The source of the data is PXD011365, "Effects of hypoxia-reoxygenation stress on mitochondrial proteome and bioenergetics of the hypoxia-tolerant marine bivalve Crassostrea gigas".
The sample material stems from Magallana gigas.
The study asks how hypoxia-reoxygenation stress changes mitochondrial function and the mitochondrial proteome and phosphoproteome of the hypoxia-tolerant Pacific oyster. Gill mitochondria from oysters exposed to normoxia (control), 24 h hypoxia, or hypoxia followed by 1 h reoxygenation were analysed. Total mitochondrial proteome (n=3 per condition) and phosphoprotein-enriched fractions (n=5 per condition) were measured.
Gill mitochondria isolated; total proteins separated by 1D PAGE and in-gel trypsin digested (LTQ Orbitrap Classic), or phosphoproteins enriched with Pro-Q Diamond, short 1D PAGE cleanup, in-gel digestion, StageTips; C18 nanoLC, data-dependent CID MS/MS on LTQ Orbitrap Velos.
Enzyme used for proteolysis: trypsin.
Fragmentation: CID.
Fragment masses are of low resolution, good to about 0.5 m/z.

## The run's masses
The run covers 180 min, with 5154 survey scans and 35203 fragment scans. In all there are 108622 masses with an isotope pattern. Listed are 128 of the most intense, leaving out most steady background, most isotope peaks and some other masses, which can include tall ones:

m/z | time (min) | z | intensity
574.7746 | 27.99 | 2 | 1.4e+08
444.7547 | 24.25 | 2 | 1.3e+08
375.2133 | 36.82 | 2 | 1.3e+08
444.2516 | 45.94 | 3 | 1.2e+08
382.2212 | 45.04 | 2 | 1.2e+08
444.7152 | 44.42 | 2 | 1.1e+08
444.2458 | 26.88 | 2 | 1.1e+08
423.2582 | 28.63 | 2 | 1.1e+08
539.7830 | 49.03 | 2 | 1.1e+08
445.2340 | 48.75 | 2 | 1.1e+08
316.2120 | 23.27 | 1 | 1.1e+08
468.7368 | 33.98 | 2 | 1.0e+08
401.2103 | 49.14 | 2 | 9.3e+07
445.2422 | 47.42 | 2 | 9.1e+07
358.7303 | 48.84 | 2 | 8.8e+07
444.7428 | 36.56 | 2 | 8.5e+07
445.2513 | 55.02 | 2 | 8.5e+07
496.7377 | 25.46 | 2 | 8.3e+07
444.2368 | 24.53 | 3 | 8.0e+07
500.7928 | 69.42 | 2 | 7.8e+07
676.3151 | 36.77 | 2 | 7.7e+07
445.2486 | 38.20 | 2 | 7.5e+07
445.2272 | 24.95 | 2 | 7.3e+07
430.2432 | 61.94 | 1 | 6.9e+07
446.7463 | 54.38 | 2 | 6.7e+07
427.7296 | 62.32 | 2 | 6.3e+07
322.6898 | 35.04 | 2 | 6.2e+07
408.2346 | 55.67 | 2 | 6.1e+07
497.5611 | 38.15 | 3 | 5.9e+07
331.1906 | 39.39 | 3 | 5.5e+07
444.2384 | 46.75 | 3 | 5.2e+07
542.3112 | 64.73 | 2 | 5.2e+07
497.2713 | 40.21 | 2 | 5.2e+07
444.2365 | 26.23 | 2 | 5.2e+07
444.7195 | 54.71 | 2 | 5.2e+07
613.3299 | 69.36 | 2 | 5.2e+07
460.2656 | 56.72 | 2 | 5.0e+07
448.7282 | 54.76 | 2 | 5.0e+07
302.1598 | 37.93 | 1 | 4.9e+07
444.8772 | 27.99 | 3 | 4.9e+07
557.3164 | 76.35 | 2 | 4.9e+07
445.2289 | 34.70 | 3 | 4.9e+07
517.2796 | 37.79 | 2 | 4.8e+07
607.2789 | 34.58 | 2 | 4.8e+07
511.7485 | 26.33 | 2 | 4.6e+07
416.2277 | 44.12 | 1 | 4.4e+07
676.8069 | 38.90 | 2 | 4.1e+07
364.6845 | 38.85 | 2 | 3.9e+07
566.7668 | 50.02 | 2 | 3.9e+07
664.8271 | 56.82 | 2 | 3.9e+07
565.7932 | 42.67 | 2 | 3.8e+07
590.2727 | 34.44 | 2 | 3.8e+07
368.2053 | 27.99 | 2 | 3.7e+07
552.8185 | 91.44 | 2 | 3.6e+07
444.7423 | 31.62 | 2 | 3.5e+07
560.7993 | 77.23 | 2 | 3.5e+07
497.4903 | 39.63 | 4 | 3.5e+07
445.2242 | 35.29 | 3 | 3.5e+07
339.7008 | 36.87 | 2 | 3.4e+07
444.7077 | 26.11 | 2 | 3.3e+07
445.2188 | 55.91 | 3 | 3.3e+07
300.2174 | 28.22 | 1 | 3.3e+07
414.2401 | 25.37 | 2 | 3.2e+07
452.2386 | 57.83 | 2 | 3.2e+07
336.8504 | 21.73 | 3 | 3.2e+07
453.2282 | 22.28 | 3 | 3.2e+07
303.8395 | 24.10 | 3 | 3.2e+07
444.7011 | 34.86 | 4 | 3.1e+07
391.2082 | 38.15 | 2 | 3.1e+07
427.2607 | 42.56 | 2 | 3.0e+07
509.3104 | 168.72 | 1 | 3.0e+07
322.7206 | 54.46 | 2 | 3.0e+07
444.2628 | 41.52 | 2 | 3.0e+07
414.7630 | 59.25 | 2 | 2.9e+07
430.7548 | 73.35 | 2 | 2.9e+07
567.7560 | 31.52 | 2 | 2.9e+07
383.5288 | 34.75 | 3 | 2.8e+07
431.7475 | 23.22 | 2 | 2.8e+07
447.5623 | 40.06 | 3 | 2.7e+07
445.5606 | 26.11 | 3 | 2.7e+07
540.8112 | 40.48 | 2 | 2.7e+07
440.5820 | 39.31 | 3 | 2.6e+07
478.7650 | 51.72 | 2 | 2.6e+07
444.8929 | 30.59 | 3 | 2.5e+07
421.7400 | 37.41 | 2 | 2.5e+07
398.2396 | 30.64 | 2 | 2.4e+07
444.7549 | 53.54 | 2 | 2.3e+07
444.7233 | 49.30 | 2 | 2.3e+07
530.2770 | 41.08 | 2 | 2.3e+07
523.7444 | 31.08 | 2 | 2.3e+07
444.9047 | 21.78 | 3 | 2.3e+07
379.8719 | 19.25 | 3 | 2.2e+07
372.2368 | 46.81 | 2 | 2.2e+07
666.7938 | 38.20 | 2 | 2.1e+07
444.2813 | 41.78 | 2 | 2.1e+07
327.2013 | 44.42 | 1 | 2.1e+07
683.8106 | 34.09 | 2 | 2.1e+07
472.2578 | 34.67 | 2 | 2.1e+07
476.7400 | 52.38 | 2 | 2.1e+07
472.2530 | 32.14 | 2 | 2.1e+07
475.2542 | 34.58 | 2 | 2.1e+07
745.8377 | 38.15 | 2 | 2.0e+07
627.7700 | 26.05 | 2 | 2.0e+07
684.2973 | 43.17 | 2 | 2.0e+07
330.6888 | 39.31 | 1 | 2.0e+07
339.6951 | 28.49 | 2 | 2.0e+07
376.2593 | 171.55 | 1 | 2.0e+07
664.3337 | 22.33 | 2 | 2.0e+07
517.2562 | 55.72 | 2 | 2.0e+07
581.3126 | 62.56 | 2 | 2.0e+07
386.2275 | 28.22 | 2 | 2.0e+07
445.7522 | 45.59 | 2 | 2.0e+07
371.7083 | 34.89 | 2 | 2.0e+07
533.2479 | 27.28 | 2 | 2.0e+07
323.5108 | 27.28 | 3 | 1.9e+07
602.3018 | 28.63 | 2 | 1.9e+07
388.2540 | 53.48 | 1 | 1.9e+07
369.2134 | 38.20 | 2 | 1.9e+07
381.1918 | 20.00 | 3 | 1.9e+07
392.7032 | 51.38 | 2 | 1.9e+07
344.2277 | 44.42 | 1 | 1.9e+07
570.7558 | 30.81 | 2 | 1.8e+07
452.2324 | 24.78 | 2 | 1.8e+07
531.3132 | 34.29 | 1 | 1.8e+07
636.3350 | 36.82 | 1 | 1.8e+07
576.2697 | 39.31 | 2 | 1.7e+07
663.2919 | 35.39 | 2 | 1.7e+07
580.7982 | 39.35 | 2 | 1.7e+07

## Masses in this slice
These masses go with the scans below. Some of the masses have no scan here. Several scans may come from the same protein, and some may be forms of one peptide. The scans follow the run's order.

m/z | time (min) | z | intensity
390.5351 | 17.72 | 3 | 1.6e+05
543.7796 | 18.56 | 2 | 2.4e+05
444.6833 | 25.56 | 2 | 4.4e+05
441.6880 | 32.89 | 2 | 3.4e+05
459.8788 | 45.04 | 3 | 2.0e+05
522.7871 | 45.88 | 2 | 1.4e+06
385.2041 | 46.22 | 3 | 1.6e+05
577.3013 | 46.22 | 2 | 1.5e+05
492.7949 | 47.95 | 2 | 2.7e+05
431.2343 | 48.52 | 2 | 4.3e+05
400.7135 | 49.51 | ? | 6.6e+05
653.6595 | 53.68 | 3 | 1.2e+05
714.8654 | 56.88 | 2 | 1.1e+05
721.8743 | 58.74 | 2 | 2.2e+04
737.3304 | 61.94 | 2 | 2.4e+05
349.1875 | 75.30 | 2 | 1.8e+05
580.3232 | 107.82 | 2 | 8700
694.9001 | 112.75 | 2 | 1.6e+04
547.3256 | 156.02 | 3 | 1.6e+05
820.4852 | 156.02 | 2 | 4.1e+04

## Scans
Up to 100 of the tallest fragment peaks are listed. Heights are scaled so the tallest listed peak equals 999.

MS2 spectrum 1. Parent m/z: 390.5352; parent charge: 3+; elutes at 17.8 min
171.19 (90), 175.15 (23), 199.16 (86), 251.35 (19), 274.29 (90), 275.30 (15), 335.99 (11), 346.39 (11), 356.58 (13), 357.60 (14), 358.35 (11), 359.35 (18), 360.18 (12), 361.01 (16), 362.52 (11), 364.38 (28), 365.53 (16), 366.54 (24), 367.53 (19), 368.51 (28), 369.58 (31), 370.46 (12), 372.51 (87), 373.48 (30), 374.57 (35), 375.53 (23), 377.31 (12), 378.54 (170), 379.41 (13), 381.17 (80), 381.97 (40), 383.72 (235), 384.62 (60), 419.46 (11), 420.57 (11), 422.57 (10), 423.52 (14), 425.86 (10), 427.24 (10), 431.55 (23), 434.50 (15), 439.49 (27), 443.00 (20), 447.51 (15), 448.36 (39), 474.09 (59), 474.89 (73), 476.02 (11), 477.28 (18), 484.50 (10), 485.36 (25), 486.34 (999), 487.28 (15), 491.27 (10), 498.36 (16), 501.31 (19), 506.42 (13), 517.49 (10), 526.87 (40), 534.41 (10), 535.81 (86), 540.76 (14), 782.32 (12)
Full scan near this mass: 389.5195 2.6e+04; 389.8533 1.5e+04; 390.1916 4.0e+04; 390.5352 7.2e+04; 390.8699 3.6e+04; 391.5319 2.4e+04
Fragment annotation:
m/z 175.15: y(1)
m/z 274.29: y(2)
m/z 485.36: y(4)-NH3
Possible sequences:
* YSGNFVEVVR	45%
* YSINGSAKSSR	10%
The fragments do not clearly separate these candidates.
Protein: DnaJ-like protein subfamily B member 11 (CGI_10028542, K1QA79, Magallana gigas), if the peptide is right

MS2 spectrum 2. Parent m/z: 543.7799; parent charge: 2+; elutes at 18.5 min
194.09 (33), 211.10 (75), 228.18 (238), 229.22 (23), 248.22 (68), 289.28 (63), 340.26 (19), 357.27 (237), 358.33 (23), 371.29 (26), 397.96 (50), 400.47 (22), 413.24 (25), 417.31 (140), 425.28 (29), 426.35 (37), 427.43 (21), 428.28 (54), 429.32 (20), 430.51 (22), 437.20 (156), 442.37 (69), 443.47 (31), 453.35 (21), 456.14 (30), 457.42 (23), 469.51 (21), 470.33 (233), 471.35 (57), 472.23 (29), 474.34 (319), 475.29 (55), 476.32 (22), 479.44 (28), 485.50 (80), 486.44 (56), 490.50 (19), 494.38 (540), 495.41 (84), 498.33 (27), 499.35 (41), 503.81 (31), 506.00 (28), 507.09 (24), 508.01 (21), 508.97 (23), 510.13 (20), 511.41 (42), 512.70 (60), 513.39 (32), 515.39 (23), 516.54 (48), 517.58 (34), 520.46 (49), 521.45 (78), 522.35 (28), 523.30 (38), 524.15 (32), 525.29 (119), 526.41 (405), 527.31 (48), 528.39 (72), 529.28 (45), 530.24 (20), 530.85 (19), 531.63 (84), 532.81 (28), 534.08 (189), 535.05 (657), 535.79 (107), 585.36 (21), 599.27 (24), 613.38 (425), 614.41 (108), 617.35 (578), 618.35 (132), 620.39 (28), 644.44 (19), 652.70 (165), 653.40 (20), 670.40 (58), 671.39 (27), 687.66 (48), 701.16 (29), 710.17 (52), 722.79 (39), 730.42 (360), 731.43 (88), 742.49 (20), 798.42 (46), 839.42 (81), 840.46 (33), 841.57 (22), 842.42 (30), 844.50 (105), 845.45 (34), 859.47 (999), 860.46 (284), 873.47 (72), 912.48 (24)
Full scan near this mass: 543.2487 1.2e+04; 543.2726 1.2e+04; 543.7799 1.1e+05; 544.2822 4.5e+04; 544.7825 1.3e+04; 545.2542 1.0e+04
Fragment annotation:
m/z 211.10: b(2)-NH3
m/z 228.18: b(2)
m/z 289.28: y(2)
m/z 340.26: b(3)-NH3
m/z 357.27: b(3)
m/z 358.33: b(3) isotope
m/z 417.31: y(3)
m/z 453.35: b(4)-NH3
m/z 470.33: b(4)
m/z 471.35: b(4) isotope
m/z 485.50: y(8)-H2O²⁺
m/z 494.38: y(8)²⁺
m/z 523.30: b(5)-H2O
m/z 535.05: p-H2O²⁺
m/z 617.35: y(5)
m/z 618.35: y(5) isotope
m/z 653.40: b(6)-NH3
m/z 670.40: b(6)
m/z 671.39: b(6) isotope
m/z 730.42: y(6)
m/z 731.43: y(6) isotope
m/z 798.42: b(7)
m/z 842.42: y(7)-NH3
m/z 859.47: y(7)
m/z 860.46: y(7) isotope
m/z 912.48: b(8)
Possible sequences:
* VQEIAEQNR	99%
Protein: methylcrotonoyl-CoA carboxylase (CGI_10020786, K1QJ46, Magallana gigas)

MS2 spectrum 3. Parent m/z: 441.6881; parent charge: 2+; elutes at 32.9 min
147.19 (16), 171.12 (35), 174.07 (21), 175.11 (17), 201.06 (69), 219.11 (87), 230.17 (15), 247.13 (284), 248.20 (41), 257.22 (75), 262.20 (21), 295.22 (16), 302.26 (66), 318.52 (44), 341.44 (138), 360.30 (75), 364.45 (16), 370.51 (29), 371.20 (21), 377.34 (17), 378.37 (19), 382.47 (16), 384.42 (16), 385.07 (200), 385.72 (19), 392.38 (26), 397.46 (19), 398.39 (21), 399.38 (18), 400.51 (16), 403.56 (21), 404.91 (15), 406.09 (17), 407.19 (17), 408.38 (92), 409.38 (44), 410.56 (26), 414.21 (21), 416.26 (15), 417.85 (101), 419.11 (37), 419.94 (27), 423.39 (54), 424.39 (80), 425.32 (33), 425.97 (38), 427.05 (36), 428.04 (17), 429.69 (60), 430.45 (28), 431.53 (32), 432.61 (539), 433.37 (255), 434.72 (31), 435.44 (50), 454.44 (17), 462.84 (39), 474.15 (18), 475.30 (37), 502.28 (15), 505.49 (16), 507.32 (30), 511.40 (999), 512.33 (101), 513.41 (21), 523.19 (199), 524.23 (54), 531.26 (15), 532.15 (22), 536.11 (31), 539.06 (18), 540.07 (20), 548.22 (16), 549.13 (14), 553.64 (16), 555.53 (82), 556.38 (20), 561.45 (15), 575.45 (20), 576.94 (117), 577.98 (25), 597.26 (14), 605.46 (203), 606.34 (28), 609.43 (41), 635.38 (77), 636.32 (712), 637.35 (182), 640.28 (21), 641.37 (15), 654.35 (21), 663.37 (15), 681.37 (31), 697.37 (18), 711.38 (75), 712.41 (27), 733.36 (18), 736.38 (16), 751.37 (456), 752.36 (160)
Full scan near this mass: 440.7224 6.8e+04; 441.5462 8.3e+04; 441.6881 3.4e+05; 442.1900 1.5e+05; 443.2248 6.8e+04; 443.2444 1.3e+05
Fragment annotation:
m/z 219.11: a(2)
m/z 247.13: b(2)
m/z 360.30: b(3)
m/z 408.38: y(3)
m/z 432.61: p-H2O²⁺
m/z 475.30: b(4)
m/z 523.19: y(4)
m/z 524.23: y(4) isotope
m/z 635.38: b(5)
m/z 636.32: y(5)
m/z 637.35: y(5) isotope
m/z 751.37: y(6)
m/z 752.36: y(6) isotope
Possible sequences:
* MDLDC[+57.0215]TK	99%
Protein: Peroxiredoxin-5 (CGI_10017617, K1PVC4, Magallana gigas)

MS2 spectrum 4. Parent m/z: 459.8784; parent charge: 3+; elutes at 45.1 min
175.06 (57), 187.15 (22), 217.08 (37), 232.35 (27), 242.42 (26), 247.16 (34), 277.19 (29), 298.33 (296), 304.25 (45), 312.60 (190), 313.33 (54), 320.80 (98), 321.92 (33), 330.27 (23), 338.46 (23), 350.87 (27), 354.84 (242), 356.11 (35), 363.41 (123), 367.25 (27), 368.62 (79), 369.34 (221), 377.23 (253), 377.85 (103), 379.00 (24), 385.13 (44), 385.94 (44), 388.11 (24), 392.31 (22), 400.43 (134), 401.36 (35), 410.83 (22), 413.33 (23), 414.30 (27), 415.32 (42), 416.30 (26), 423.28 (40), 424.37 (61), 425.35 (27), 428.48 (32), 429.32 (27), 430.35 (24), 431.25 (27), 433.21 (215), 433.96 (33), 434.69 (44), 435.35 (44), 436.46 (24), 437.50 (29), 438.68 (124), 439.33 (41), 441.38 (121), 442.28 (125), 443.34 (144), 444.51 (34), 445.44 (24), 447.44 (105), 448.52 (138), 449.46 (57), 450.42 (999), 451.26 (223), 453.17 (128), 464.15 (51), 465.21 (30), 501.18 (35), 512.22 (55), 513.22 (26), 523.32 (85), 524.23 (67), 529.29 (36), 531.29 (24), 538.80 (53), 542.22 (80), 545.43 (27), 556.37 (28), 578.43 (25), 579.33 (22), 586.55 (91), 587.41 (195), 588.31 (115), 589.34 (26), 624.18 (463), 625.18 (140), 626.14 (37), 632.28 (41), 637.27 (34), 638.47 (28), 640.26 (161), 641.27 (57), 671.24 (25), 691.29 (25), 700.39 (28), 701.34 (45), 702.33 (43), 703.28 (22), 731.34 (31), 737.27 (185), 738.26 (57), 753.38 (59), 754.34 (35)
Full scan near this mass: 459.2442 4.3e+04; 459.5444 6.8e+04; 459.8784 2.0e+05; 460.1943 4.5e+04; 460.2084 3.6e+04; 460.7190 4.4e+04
Fragment annotation:
m/z 175.06: y(1)
m/z 320.80: b(6)²⁺
m/z 369.34: y(5)²⁺
m/z 377.23: b(7)²⁺
m/z 433.21: y(6)²⁺
m/z 464.15: y(3)
m/z 512.22: b(5)
m/z 624.18: y(4)
m/z 625.18: y(4) isotope
m/z 640.26: b(6)
m/z 641.27: b(6) isotope
m/z 737.27: y(5)
m/z 738.26: y(5) isotope
m/z 753.38: b(7)
m/z 754.34: b(7) isotope
Possible sequences:
* GAHFVQLC[+57.0215]C[+57.0215]ER as its M+1 isotope	99%
Protein: methylcrotonoyl-CoA carboxylase (CGI_10020786, K1QJ46, Magallana gigas)

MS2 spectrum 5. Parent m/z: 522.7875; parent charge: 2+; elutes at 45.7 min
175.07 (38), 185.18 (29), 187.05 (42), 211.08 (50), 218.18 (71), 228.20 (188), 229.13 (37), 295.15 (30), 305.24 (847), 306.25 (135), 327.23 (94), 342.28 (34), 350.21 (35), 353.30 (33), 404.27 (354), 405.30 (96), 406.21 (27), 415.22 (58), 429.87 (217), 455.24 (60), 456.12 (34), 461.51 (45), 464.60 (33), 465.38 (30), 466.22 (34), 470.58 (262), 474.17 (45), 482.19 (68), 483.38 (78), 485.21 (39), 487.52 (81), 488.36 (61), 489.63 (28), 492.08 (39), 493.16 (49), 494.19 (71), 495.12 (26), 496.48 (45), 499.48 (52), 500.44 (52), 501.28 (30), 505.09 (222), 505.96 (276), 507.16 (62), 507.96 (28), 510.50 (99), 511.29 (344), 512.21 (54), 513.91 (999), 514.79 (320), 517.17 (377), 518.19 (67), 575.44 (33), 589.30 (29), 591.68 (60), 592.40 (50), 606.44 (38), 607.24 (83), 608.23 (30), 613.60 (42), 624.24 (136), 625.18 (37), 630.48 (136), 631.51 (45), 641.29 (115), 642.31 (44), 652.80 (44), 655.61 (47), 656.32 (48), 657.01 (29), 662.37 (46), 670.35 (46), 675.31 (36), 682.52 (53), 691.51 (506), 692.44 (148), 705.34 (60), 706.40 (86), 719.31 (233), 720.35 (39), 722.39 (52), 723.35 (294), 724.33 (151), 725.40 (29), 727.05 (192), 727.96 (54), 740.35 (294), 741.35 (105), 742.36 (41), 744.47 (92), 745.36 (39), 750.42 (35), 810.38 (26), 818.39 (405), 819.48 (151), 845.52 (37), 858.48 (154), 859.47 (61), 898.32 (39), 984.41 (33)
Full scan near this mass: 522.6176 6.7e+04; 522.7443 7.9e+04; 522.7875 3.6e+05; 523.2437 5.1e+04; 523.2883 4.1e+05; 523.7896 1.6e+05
Fragment annotation:
m/z 187.05: b(2)
m/z 218.18: y(2)
m/z 305.24: y(3)
m/z 404.27: y(4)
m/z 405.30: y(4) isotope
m/z 415.22: b(4)
m/z 429.87: y(8)²⁺
m/z 487.52: y(9)²⁺
m/z 511.29: b(5)-NH3
m/z 512.21: b(5)-NH3 isotope
m/z 513.91: p-H2O²⁺
m/z 517.17: y(5)
m/z 518.19: y(5) isotope
m/z 624.24: b(6)-NH3
m/z 625.18: b(6)-NH3 isotope
m/z 630.48: y(6)
m/z 631.51: y(6) isotope
m/z 641.29: b(6)
m/z 642.31: b(6) isotope
m/z 722.39: b(7)-H2O
m/z 723.35: b(7)-NH3
m/z 724.33: b(7)-NH3 isotope
m/z 740.35: b(7)
m/z 741.35: b(7) isotope
m/z 744.47: y(7)
m/z 745.36: y(7) isotope
m/z 810.38: b(8)-NH3
m/z 858.48: y(8)
m/z 859.47: y(8) isotope
m/z 898.32: b(9)
Possible sequences:
* ADNNLLVSAK	99%
Protein: Leucine-rich repeat-containing protein 23 (A0A8W8JYP6, Magallana gigas)

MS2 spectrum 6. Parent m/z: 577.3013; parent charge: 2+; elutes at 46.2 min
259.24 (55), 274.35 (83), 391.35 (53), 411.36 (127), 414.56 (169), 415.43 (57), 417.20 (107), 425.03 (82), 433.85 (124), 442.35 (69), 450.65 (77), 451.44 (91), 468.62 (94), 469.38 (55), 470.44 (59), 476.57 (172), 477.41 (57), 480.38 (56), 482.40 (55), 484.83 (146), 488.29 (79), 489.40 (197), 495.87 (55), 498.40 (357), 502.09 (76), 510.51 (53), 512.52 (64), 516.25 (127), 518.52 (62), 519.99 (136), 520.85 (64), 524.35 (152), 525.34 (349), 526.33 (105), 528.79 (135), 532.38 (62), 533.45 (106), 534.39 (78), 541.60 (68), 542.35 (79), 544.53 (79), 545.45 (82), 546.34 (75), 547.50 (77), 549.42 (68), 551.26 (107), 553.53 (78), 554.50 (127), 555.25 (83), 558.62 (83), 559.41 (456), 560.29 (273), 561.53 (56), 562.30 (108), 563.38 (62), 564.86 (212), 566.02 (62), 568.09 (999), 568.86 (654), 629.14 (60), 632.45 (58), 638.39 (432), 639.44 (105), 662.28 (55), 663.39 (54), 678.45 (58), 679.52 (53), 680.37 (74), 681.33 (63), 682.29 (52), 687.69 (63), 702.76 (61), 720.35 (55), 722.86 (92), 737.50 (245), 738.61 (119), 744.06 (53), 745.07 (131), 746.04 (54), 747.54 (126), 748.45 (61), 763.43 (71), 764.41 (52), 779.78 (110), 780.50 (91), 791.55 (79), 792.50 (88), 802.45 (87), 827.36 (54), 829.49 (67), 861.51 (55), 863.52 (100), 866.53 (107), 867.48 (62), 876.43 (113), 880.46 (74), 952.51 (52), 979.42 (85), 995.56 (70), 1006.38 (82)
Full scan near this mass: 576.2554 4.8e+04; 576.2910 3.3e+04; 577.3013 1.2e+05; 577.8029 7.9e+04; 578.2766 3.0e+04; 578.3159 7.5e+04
Fragment annotation:
m/z 274.35: y(2)
m/z 411.36: y(3)
m/z 417.20: b(4)
m/z 433.85: y(7)²⁺
m/z 488.29: a(5)
m/z 498.40: y(8)²⁺
m/z 516.25: b(5)
m/z 525.34: y(4)
m/z 526.33: y(4) isotope
m/z 568.09: p-H2O²⁺
m/z 638.39: y(5)
m/z 639.44: y(5) isotope
m/z 737.50: y(6)
m/z 738.61: y(6) isotope
m/z 863.52: b(8)-NH3
m/z 866.53: y(7)
m/z 867.48: y(7) isotope
m/z 880.46: b(8)
m/z 979.42: b(9)
m/z 995.56: y(8)
Possible sequences:
* SAEEVLNHVR	99%
Protein: Acyl-CoA synthetase short-chain family member 3, mitochondrial (A0A8W8N0W1, Magallana gigas)

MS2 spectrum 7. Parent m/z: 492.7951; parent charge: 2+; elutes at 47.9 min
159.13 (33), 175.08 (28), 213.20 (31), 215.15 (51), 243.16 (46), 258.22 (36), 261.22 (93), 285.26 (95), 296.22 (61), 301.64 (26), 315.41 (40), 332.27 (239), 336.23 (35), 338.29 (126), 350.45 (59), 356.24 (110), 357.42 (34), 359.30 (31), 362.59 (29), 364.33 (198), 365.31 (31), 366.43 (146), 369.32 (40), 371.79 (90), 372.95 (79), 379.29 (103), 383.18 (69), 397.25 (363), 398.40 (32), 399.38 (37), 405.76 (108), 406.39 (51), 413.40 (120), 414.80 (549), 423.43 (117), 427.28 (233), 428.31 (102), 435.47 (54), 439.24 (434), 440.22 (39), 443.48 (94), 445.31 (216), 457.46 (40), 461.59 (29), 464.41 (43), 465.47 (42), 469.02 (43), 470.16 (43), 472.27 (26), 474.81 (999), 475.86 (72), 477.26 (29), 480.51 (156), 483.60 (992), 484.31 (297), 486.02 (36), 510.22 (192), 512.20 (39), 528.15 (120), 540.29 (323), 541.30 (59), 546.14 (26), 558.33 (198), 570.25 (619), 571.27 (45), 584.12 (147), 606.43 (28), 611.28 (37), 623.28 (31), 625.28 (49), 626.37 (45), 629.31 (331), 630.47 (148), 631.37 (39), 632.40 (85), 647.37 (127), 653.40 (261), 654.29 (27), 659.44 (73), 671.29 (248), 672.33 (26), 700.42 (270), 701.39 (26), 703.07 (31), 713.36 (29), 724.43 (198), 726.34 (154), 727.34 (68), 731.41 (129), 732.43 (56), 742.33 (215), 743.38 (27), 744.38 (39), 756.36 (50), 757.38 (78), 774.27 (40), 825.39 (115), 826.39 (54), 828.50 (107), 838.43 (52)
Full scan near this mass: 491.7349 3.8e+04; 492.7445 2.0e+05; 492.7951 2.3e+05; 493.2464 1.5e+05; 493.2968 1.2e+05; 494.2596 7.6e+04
Fragment annotation:
m/z 243.16: y(2)-H2O
m/z 261.22: y(2)
m/z 285.26: b(3)
m/z 332.27: y(3)
m/z 356.24: b(4)
m/z 357.42: b(4) isotope
m/z 414.80: y(8)²⁺
m/z 427.28: b(5) or y(4)-H2O
m/z 445.31: y(4)
m/z 483.60: p-H2O²⁺
m/z 540.29: b(6)
m/z 558.33: y(5)
m/z 629.31: y(6)
m/z 630.47: y(6) isotope
m/z 653.40: b(7)
m/z 654.29: b(7) isotope
m/z 700.42: y(7)
m/z 701.39: y(7) isotope
m/z 724.43: b(8)
m/z 828.50: y(8)
m/z 838.43: b(9)
Possible sequences:
* GVQAALLANK	99%
Protein: Adenylate kinase 8 (A0A8W8KZ58, Magallana gigas)

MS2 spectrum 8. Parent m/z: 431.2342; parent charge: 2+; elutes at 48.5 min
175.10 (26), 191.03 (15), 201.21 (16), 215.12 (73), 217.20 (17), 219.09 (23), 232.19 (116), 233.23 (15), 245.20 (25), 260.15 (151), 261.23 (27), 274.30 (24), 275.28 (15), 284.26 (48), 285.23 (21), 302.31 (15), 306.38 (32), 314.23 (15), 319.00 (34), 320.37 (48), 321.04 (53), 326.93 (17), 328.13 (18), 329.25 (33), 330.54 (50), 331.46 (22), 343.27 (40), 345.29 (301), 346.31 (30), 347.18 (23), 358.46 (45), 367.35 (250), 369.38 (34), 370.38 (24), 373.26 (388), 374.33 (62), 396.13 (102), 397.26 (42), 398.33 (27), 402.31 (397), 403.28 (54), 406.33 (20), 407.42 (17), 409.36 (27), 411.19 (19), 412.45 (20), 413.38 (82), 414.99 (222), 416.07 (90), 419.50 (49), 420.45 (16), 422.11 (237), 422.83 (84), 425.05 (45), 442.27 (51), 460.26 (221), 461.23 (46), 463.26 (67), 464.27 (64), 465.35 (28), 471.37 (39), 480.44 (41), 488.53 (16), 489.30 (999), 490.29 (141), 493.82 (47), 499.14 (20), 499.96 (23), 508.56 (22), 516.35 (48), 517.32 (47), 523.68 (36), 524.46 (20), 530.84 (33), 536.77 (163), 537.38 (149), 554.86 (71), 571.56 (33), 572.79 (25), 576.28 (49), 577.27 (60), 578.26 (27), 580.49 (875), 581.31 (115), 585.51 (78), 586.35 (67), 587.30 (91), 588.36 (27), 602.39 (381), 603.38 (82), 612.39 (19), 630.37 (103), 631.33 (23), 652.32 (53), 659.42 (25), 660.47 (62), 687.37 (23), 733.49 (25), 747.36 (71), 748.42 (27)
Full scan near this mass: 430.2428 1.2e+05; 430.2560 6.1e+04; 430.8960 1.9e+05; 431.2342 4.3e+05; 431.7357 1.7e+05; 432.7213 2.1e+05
Fragment annotation:
m/z 175.10: y(1)
m/z 215.12: y(2)-NH3
m/z 232.19: y(2) or a(3)
m/z 260.15: b(3)
m/z 345.29: y(3)
m/z 367.35: y(7)²⁺
m/z 373.26: b(4)
m/z 374.33: b(4) isotope
m/z 402.31: y(4)
m/z 403.28: y(4) isotope
m/z 422.11: p-H2O²⁺
m/z 442.27: b(5)-H2O
m/z 460.26: b(5)
m/z 461.23: b(5) isotope
m/z 489.30: y(5)
m/z 490.29: y(5) isotope
m/z 602.39: y(6)
m/z 603.38: y(6) isotope
m/z 630.37: b(7)
m/z 631.33: b(7) isotope
m/z 687.37: b(8)
m/z 733.49: y(7)
Possible sequences:
* AGMISGIGR	99%
Protein: methylcrotonoyl-CoA carboxylase (CGI_10020786, K1QJ46, Magallana gigas)

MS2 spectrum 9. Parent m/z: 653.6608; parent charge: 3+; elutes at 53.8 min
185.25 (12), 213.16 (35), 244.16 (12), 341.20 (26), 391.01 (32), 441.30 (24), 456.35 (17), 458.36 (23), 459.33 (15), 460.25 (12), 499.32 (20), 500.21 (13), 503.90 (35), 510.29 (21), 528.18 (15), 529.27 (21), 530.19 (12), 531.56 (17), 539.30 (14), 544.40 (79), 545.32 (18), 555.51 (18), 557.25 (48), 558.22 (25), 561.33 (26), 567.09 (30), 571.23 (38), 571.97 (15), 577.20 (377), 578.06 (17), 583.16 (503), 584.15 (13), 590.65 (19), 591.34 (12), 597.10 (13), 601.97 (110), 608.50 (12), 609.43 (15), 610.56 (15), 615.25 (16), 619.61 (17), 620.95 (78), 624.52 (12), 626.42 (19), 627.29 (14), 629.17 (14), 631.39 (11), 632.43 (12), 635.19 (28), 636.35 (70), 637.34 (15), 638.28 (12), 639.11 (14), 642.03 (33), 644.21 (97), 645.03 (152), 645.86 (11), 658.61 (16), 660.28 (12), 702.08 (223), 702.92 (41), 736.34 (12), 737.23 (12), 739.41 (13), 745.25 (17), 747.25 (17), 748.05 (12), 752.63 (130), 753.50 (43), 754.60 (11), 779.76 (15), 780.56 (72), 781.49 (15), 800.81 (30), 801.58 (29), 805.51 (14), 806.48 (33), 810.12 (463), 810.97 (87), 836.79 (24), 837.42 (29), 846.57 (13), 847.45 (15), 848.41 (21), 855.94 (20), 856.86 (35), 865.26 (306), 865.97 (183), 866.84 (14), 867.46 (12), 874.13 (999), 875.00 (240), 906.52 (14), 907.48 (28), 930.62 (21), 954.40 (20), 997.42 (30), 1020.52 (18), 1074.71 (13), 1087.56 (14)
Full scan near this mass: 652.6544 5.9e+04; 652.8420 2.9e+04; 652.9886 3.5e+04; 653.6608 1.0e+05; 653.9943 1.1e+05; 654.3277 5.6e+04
Fragment annotation:
m/z 213.16: b(2)
m/z 341.20: b(3)
m/z 544.40: y(9)²⁺
m/z 557.25: b(5)
m/z 583.16: y(15)³⁺
m/z 601.97: y(10)²⁺
m/z 644.21: b(6)
m/z 702.08: y(12)²⁺
m/z 752.63: y(13)²⁺
m/z 810.12: y(14)²⁺
m/z 874.13: y(15)²⁺
m/z 930.62: y(16)²⁺
Possible sequences:
* VIQDTSIDPVESERNEK	99%
Protein: methylcrotonoyl-CoA carboxylase (CGI_10020786, K1QJ46, Magallana gigas)

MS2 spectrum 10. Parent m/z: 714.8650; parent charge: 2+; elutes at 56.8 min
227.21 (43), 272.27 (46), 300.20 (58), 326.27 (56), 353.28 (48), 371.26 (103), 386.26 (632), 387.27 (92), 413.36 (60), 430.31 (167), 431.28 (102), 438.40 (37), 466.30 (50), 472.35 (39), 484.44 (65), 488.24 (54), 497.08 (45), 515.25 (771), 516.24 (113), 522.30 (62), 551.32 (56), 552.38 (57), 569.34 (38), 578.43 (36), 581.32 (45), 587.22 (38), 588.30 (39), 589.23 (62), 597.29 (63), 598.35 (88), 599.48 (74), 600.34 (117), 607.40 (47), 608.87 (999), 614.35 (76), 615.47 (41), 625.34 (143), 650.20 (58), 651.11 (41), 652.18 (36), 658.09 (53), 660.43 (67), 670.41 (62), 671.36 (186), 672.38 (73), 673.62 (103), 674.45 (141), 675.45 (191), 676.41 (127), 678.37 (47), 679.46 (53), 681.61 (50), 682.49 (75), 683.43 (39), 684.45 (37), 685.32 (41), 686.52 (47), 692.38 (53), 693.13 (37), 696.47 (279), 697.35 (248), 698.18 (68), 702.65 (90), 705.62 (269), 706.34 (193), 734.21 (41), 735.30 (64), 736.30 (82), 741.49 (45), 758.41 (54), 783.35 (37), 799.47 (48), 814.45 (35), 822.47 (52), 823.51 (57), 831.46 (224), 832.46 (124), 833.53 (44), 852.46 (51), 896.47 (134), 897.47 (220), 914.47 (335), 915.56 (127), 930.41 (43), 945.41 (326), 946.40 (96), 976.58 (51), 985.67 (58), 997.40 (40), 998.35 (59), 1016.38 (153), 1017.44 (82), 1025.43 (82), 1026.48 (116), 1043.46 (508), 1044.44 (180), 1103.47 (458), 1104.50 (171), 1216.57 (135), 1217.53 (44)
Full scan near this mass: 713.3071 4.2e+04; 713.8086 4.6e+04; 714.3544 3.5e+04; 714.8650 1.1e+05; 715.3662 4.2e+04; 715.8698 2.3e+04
Fragment annotation:
m/z 326.27: b(3)
m/z 386.26: y(3)
m/z 387.27: y(3) isotope
m/z 413.36: b(4)
m/z 466.30: b(5)-H2O
m/z 484.44: b(5)
m/z 515.25: y(4)
m/z 516.24: y(4) isotope
m/z 581.32: b(6)-NH3
m/z 597.29: y(5)-NH3
m/z 598.35: b(6)
m/z 608.87: y(11)²⁺
m/z 614.35: y(5)
m/z 671.36: y(6)
m/z 672.38: y(6) isotope
m/z 758.41: b(7)
m/z 831.46: y(7)
m/z 832.46: y(7) isotope
m/z 896.47: b(9)-H2O
m/z 897.47: b(9)-NH3
m/z 914.47: b(9)
m/z 915.56: b(9) isotope
m/z 945.41: y(8)
m/z 946.40: y(8) isotope
m/z 998.35: y(9)-H2O
m/z 1016.38: y(9)
m/z 1017.44: y(9) isotope
m/z 1025.43: b(10)-H2O
m/z 1026.48: b(10)-NH3
m/z 1043.46: b(10)
m/z 1044.44: b(10) isotope
m/z 1103.47: y(10)
m/z 1104.50: y(10) isotope
m/z 1216.57: y(11)
m/z 1217.53: y(11) isotope
Possible sequences:
* IVISANC[+57.0215]GVEPNR	99%
Protein: Acyl-CoA synthetase short-chain family member 3, mitochondrial (A0A8W8N0W1, Magallana gigas)

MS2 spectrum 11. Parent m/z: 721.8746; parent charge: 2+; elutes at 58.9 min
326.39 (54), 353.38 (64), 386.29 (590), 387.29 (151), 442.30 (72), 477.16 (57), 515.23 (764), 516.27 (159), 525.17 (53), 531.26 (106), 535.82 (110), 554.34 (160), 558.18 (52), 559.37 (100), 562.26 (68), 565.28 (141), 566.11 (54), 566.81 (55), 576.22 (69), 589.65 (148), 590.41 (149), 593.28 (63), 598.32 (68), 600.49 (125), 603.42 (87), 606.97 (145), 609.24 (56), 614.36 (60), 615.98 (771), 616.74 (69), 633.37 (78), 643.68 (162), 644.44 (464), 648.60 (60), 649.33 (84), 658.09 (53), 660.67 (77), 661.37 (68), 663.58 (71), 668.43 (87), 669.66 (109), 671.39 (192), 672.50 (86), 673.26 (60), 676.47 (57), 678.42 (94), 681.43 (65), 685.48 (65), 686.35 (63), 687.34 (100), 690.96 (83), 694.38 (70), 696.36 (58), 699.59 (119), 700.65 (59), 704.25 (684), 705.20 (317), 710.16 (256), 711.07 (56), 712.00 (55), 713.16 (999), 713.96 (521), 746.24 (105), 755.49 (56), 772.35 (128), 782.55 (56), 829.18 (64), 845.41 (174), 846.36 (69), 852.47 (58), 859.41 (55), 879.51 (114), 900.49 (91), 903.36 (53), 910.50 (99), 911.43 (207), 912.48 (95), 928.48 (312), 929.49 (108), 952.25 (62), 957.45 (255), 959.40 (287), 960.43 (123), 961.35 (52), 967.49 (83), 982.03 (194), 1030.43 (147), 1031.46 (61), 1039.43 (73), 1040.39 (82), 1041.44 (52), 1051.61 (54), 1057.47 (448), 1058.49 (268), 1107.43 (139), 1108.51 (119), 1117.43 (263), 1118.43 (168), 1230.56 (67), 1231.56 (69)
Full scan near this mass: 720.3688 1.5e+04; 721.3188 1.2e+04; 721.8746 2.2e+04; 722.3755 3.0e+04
Compared with scan 10, this peptide measures about 14.02 Da heavier. The peaks in common include that scan's b(6), y(3), y(4), y(5) and y(6). Shifted by that mass: that scan's b(7) to 772.35, b(9) to 928.48, b(10) to 1057.47, y(7) to 845.41, y(8) to 959.40.
Fragment annotation:
m/z 386.29: y(3)
m/z 387.29: y(3) isotope
m/z 515.23: y(4)
m/z 516.27: y(4) isotope
m/z 559.37: y(10)²⁺
m/z 598.32: b(6)
m/z 614.36: y(5)
m/z 615.98: y(11)²⁺
m/z 671.39: y(6)
m/z 672.50: y(6) isotope
m/z 713.16: p-H2O²⁺
m/z 772.35: b(7)
m/z 845.41: y(7)
m/z 846.36: y(7) isotope
m/z 900.49: a(9)
m/z 910.50: b(9)-H2O
m/z 911.43: b(9)-NH3
m/z 912.48: b(9)-NH3 isotope
m/z 928.48: b(9)
m/z 929.49: b(9) isotope
m/z 959.40: y(8)
m/z 960.43: y(8) isotope
m/z 1030.43: y(9)
m/z 1031.46: y(9) isotope
m/z 1039.43: b(10)-H2O
m/z 1057.47: b(10)
m/z 1058.49: b(10) isotope
m/z 1117.43: y(10)
m/z 1118.43: y(10) isotope
m/z 1230.56: y(11)
Possible sequences:
* IVISANC[+71.0371]GVEPNR	75%
Protein: Acyl-CoA synthetase short-chain family member 3, mitochondrial (A0A8W8N0W1, Magallana gigas), if the peptide is right

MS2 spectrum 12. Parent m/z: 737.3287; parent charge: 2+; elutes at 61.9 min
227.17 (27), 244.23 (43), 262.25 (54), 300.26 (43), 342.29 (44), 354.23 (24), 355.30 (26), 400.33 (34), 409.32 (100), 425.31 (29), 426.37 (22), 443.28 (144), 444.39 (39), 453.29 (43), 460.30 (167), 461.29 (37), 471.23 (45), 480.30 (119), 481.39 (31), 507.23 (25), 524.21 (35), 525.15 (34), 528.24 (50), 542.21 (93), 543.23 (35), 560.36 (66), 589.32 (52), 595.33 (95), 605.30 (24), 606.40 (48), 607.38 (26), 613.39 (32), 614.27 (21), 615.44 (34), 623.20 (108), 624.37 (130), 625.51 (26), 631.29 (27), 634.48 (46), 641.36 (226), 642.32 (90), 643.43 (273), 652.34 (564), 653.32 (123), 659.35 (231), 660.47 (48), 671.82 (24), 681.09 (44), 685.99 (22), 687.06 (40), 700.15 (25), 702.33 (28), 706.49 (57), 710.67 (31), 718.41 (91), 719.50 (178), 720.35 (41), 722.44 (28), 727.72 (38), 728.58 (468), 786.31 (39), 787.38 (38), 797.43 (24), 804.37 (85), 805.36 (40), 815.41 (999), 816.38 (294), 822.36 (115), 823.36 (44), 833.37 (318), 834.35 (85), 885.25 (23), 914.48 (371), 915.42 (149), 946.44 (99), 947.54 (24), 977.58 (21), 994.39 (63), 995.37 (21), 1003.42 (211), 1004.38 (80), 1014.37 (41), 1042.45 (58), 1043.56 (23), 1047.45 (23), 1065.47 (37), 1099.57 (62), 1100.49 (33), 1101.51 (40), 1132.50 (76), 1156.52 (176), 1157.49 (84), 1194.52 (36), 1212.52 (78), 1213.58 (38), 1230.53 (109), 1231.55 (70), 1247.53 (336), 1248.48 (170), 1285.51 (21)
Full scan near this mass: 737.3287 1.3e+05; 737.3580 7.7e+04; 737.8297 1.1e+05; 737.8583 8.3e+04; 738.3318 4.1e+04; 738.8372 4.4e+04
Fragment annotation:
m/z 244.23: y(2)-H2O
m/z 262.25: y(2)
m/z 300.26: b(3)-H2O
m/z 409.32: y(3)
m/z 480.30: y(4)
m/z 481.39: y(4) isotope
m/z 542.21: b(6)-H2O
m/z 560.36: b(6)
m/z 595.33: y(5)
m/z 631.29: a(7)
m/z 641.36: b(7)-H2O
m/z 643.43: y(12)²⁺
m/z 652.34: y(6)
m/z 653.32: y(6) isotope
m/z 659.35: b(7)
m/z 660.47: b(7) isotope
m/z 728.58: p-H2O²⁺
m/z 797.43: y(7)-H2O
m/z 804.37: b(8)-H2O
m/z 815.41: y(7)
m/z 816.38: y(7) isotope
m/z 822.36: b(8)
m/z 823.36: b(8) isotope
m/z 914.48: y(8)
m/z 915.42: y(8) isotope
m/z 994.39: b(10)
m/z 995.37: b(10) isotope
m/z 1042.45: y(9)
m/z 1043.56: y(9) isotope
m/z 1047.45: b(11)-H2O
m/z 1065.47: b(11)
m/z 1099.57: y(10)
m/z 1100.49: y(10) isotope
m/z 1156.52: y(11)
m/z 1157.49: y(11) isotope
m/z 1194.52: b(12)-H2O
m/z 1212.52: b(12)
m/z 1213.58: b(12) isotope
Possible sequences:
* TSEGGQVYGDAFSR	90%
Protein: Acyl-CoA synthetase short-chain family member 3, mitochondrial (A0A8W8N0W1, Magallana gigas)

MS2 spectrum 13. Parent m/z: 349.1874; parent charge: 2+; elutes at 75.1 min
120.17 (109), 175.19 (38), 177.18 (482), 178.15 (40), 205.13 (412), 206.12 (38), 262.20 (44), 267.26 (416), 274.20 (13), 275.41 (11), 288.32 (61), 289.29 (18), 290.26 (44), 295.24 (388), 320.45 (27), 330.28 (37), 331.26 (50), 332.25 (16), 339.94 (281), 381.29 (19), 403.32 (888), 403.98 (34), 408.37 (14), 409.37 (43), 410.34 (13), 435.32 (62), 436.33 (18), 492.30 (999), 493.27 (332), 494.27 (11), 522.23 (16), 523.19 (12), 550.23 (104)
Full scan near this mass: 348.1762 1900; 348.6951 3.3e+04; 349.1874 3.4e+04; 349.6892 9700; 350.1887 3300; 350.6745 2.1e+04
Fragment annotation:
m/z 177.18: a(2)
m/z 205.13: b(2)
m/z 262.20: b(3)
m/z 409.37: b(4)
m/z 410.34: b(4) isotope
m/z 550.23: y(6)
Possible sequences:
* FGGFAAK	95%
Protein: Acyl-CoA synthetase short-chain family member 3, mitochondrial (A0A8W8N0W1, Magallana gigas)

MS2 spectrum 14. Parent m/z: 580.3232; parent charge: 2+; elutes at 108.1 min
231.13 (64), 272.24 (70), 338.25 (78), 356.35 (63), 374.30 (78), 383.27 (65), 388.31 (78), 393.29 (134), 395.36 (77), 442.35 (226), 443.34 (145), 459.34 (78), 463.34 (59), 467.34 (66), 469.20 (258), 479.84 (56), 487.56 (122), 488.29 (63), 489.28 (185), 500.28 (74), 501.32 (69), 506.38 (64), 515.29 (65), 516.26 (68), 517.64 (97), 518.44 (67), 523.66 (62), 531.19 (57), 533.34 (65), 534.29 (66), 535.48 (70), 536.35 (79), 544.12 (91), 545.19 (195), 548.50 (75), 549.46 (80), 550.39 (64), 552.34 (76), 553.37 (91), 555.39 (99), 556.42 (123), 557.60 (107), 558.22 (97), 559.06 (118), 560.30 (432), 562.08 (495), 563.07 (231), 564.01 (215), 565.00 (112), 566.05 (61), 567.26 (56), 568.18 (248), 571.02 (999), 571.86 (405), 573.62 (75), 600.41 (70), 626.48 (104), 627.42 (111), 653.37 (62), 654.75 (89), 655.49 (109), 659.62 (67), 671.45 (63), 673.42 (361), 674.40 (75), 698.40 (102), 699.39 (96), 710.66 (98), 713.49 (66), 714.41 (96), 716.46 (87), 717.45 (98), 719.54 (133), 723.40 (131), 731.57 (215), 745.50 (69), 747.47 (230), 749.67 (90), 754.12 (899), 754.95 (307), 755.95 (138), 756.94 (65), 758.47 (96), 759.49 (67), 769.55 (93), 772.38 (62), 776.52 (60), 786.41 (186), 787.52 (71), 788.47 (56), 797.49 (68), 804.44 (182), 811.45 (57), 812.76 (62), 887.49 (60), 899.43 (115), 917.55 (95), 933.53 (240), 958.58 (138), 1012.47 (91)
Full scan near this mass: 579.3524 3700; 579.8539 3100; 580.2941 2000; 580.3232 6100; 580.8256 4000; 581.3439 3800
Fragment annotation:
m/z 338.25: b(3)-H2O
m/z 374.30: y(3)
m/z 469.20: b(4)-H2O
m/z 489.28: y(4)
m/z 560.30: y(5)
m/z 571.02: p-H2O²⁺
m/z 600.41: b(5)
m/z 653.37: b(6)-H2O
m/z 671.45: b(6)
m/z 673.42: y(6)
m/z 674.40: y(6) isotope
m/z 786.41: b(7)
m/z 787.52: b(7) isotope
m/z 804.44: y(7)
m/z 917.55: y(8)
Possible sequences:
* ELLMLADNLK	99%
Protein: AAA+ ATPase domain-containing protein (A0A8W8MV81, Magallana gigas)

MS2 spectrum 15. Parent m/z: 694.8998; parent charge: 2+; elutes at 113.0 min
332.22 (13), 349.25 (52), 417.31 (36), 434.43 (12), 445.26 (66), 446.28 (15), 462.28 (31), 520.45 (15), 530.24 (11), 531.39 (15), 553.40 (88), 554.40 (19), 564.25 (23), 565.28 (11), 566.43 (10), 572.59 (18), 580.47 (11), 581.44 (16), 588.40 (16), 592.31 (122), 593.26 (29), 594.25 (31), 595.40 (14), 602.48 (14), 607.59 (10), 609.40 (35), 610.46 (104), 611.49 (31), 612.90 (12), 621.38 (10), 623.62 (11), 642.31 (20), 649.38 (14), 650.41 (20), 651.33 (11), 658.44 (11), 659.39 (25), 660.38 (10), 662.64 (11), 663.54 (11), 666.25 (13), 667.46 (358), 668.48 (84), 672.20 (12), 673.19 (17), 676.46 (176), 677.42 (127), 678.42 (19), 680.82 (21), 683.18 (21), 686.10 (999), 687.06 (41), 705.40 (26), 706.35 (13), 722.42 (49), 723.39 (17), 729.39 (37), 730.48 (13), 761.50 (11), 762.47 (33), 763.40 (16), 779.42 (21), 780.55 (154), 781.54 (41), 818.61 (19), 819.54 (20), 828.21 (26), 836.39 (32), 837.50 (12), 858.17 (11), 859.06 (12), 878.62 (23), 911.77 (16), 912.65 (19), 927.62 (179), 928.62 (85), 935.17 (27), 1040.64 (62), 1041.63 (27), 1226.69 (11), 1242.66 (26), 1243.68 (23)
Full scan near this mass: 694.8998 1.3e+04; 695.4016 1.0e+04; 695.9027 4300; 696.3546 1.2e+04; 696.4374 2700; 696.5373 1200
Fragment annotation:
m/z 349.25: b(3)
m/z 445.26: b(4)-NH3
m/z 446.28: b(4)-NH3 isotope
m/z 462.28: b(4)
m/z 553.40: y(5)
m/z 554.40: y(5) isotope
m/z 592.31: b(5)-NH3
m/z 593.26: b(5)-NH3 isotope
m/z 609.40: b(5)
m/z 610.46: y(6)
m/z 611.49: y(6) isotope
m/z 667.46: y(7)
m/z 668.48: y(7) isotope
m/z 686.10: p-H2O²⁺
m/z 705.40: b(6)-NH3
m/z 706.35: b(6)-NH3 isotope
m/z 722.42: b(6)
m/z 723.39: b(6) isotope
m/z 762.47: b(7)-NH3
m/z 763.40: b(7)-NH3 isotope
m/z 779.42: b(7)
m/z 780.55: y(8)
m/z 781.54: y(8) isotope
m/z 819.54: b(8)-NH3
m/z 836.39: b(8)
m/z 837.50: b(8) isotope
m/z 927.62: y(9)
m/z 928.62: y(9) isotope
m/z 1040.64: y(10)
m/z 1041.63: y(10) isotope
m/z 1242.66: b(12)
Possible sequences:
* QGYIFLGGPPLVK	99%
Protein: methylcrotonoyl-CoA carboxylase (CGI_10020786, K1QJ46, Magallana gigas)

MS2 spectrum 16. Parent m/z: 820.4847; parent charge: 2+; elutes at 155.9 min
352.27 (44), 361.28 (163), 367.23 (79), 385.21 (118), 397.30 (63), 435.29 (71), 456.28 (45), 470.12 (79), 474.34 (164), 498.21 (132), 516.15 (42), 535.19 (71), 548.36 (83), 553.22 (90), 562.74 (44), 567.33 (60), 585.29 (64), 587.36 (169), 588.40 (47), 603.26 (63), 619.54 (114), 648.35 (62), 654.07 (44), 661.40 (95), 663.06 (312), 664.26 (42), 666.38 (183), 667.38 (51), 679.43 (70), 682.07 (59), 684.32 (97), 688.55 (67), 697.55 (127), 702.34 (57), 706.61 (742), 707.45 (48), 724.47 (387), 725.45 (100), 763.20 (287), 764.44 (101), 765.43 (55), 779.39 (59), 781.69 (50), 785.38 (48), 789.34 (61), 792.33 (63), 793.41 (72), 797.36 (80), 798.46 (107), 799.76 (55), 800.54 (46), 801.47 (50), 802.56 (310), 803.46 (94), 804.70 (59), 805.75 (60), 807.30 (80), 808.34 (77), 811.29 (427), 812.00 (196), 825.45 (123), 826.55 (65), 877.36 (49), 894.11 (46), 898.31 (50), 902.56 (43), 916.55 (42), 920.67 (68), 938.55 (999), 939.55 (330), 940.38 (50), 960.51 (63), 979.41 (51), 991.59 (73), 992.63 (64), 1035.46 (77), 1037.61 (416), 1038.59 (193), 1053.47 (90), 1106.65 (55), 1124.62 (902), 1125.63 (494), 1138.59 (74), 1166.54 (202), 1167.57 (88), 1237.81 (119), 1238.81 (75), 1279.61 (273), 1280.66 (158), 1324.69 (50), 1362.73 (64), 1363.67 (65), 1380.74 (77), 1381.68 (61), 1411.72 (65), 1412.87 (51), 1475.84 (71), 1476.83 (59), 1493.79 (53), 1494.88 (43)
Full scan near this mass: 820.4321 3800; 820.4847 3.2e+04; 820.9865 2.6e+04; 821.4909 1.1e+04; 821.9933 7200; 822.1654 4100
Fragment annotation:
m/z 361.28: y(3)
m/z 385.21: b(4)-H2O
m/z 456.28: y(4)-H2O
m/z 474.34: y(4)
m/z 498.21: b(5)-H2O
m/z 516.15: b(5)
m/z 585.29: b(6)-H2O
m/z 587.36: y(5)
m/z 588.40: y(5) isotope
m/z 603.26: b(6)
m/z 619.54: y(11)²⁺
m/z 663.06: y(12)²⁺
m/z 684.32: b(7)-H2O
m/z 697.55: y(13)-H2O²⁺
m/z 702.34: b(7)
m/z 706.61: y(13)²⁺
m/z 724.47: y(6)
m/z 725.45: y(6) isotope
m/z 763.20: y(14)²⁺
m/z 797.36: b(8)-H2O
m/z 811.29: p-H2O²⁺
m/z 825.45: y(7)
m/z 826.55: y(7) isotope
m/z 916.55: b(9)
m/z 938.55: y(8)
m/z 939.55: y(8) isotope
m/z 1035.46: b(10)-H2O
m/z 1037.61: y(9)
m/z 1038.59: y(9) isotope
m/z 1053.47: b(10)
m/z 1106.65: y(10)-H2O
m/z 1124.62: y(10)
m/z 1125.63: y(10) isotope
m/z 1138.59: a(11)
m/z 1166.54: b(11)
m/z 1167.57: b(11) isotope
m/z 1237.81: y(11)
m/z 1238.81: y(11) isotope
m/z 1279.61: b(12)
m/z 1280.66: b(12) isotope
m/z 1324.69: y(12)
m/z 1362.73: b(13)-H2O
m/z 1380.74: b(13)
m/z 1381.68: b(13) isotope
m/z 1411.72: y(13)
m/z 1412.87: y(13) isotope
m/z 1475.84: b(14)-H2O
m/z 1476.83: b(14)-H2O isotope
m/z 1493.79: b(14)
m/z 1494.88: b(14) isotope
Possible sequences:
* DISSLSVLTHLLTLK	99%
Protein: Leucine-rich repeat-containing protein 23 (A0A8W8JYP6, Magallana gigas)

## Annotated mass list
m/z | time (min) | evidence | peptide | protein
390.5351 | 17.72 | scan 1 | YSGNFVEVVR (only a guess) | DnaJ-like protein subfamily B member 11 (K1QA79), if the peptide is right
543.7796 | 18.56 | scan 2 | VQEIAEQNR | methylcrotonoyl-CoA carboxylase (K1QJ46)
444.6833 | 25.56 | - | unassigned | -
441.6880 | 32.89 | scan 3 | MDLDC[+57.0215]TK | Peroxiredoxin-5 (K1PVC4)
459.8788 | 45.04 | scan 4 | GAHFVQLC[+57.0215]C[+57.0215]ER as its M+1 isotope | methylcrotonoyl-CoA carboxylase (K1QJ46)
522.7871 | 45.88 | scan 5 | ADNNLLVSAK | Leucine-rich repeat-containing protein 23 (A0A8W8JYP6)
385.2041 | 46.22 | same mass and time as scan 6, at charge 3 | SAEEVLNHVR | Acyl-CoA synthetase short-chain family member 3, mitochondrial (A0A8W8N0W1)
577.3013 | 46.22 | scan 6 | SAEEVLNHVR | Acyl-CoA synthetase short-chain family member 3, mitochondrial (A0A8W8N0W1)
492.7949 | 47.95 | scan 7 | GVQAALLANK | Adenylate kinase 8 (A0A8W8KZ58)
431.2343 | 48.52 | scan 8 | AGMISGIGR | methylcrotonoyl-CoA carboxylase (K1QJ46)
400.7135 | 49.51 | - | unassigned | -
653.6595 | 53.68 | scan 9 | VIQDTSIDPVESERNEK | methylcrotonoyl-CoA carboxylase (K1QJ46)
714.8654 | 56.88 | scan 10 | IVISANC[+57.0215]GVEPNR | Acyl-CoA synthetase short-chain family member 3, mitochondrial (A0A8W8N0W1)
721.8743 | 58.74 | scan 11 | IVISANC[+71.0371]GVEPNR (uncertain) | Acyl-CoA synthetase short-chain family member 3, mitochondrial (A0A8W8N0W1), if the peptide is right
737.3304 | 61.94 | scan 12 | TSEGGQVYGDAFSR | Acyl-CoA synthetase short-chain family member 3, mitochondrial (A0A8W8N0W1)
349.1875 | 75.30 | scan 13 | FGGFAAK | Acyl-CoA synthetase short-chain family member 3, mitochondrial (A0A8W8N0W1)
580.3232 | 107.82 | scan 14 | ELLMLADNLK | AAA+ ATPase domain-containing protein (A0A8W8MV81)
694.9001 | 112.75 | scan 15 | QGYIFLGGPPLVK | methylcrotonoyl-CoA carboxylase (K1QJ46)
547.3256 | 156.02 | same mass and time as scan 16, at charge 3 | DISSLSVLTHLLTLK | Leucine-rich repeat-containing protein 23 (A0A8W8JYP6)
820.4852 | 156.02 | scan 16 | DISSLSVLTHLLTLK | Leucine-rich repeat-containing protein 23 (A0A8W8JYP6)

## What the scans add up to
- Scans 2, 4, 8, 9 and 15: 5 peptides of methylcrotonoyl-CoA carboxylase (CGI_10020786, K1QJ46, Magallana gigas). These scans cover residues 46-62, 132-140, 171-179, 248-260 and 391-401 of its 612 residues.
- Scans 5 and 16: 2 peptides of Leucine-rich repeat-containing protein 23 (A0A8W8JYP6, Magallana gigas). These scans cover residues 110-134 of its 343 residues.
- Scans 6, 10, 12 and 13: 4 peptides of Acyl-CoA synthetase short-chain family member 3, mitochondrial (A0A8W8N0W1, Magallana gigas). These scans cover residues 38-51, 182-188, 201-213 and 595-604 of its 679 residues. Scan 11 may belong here too.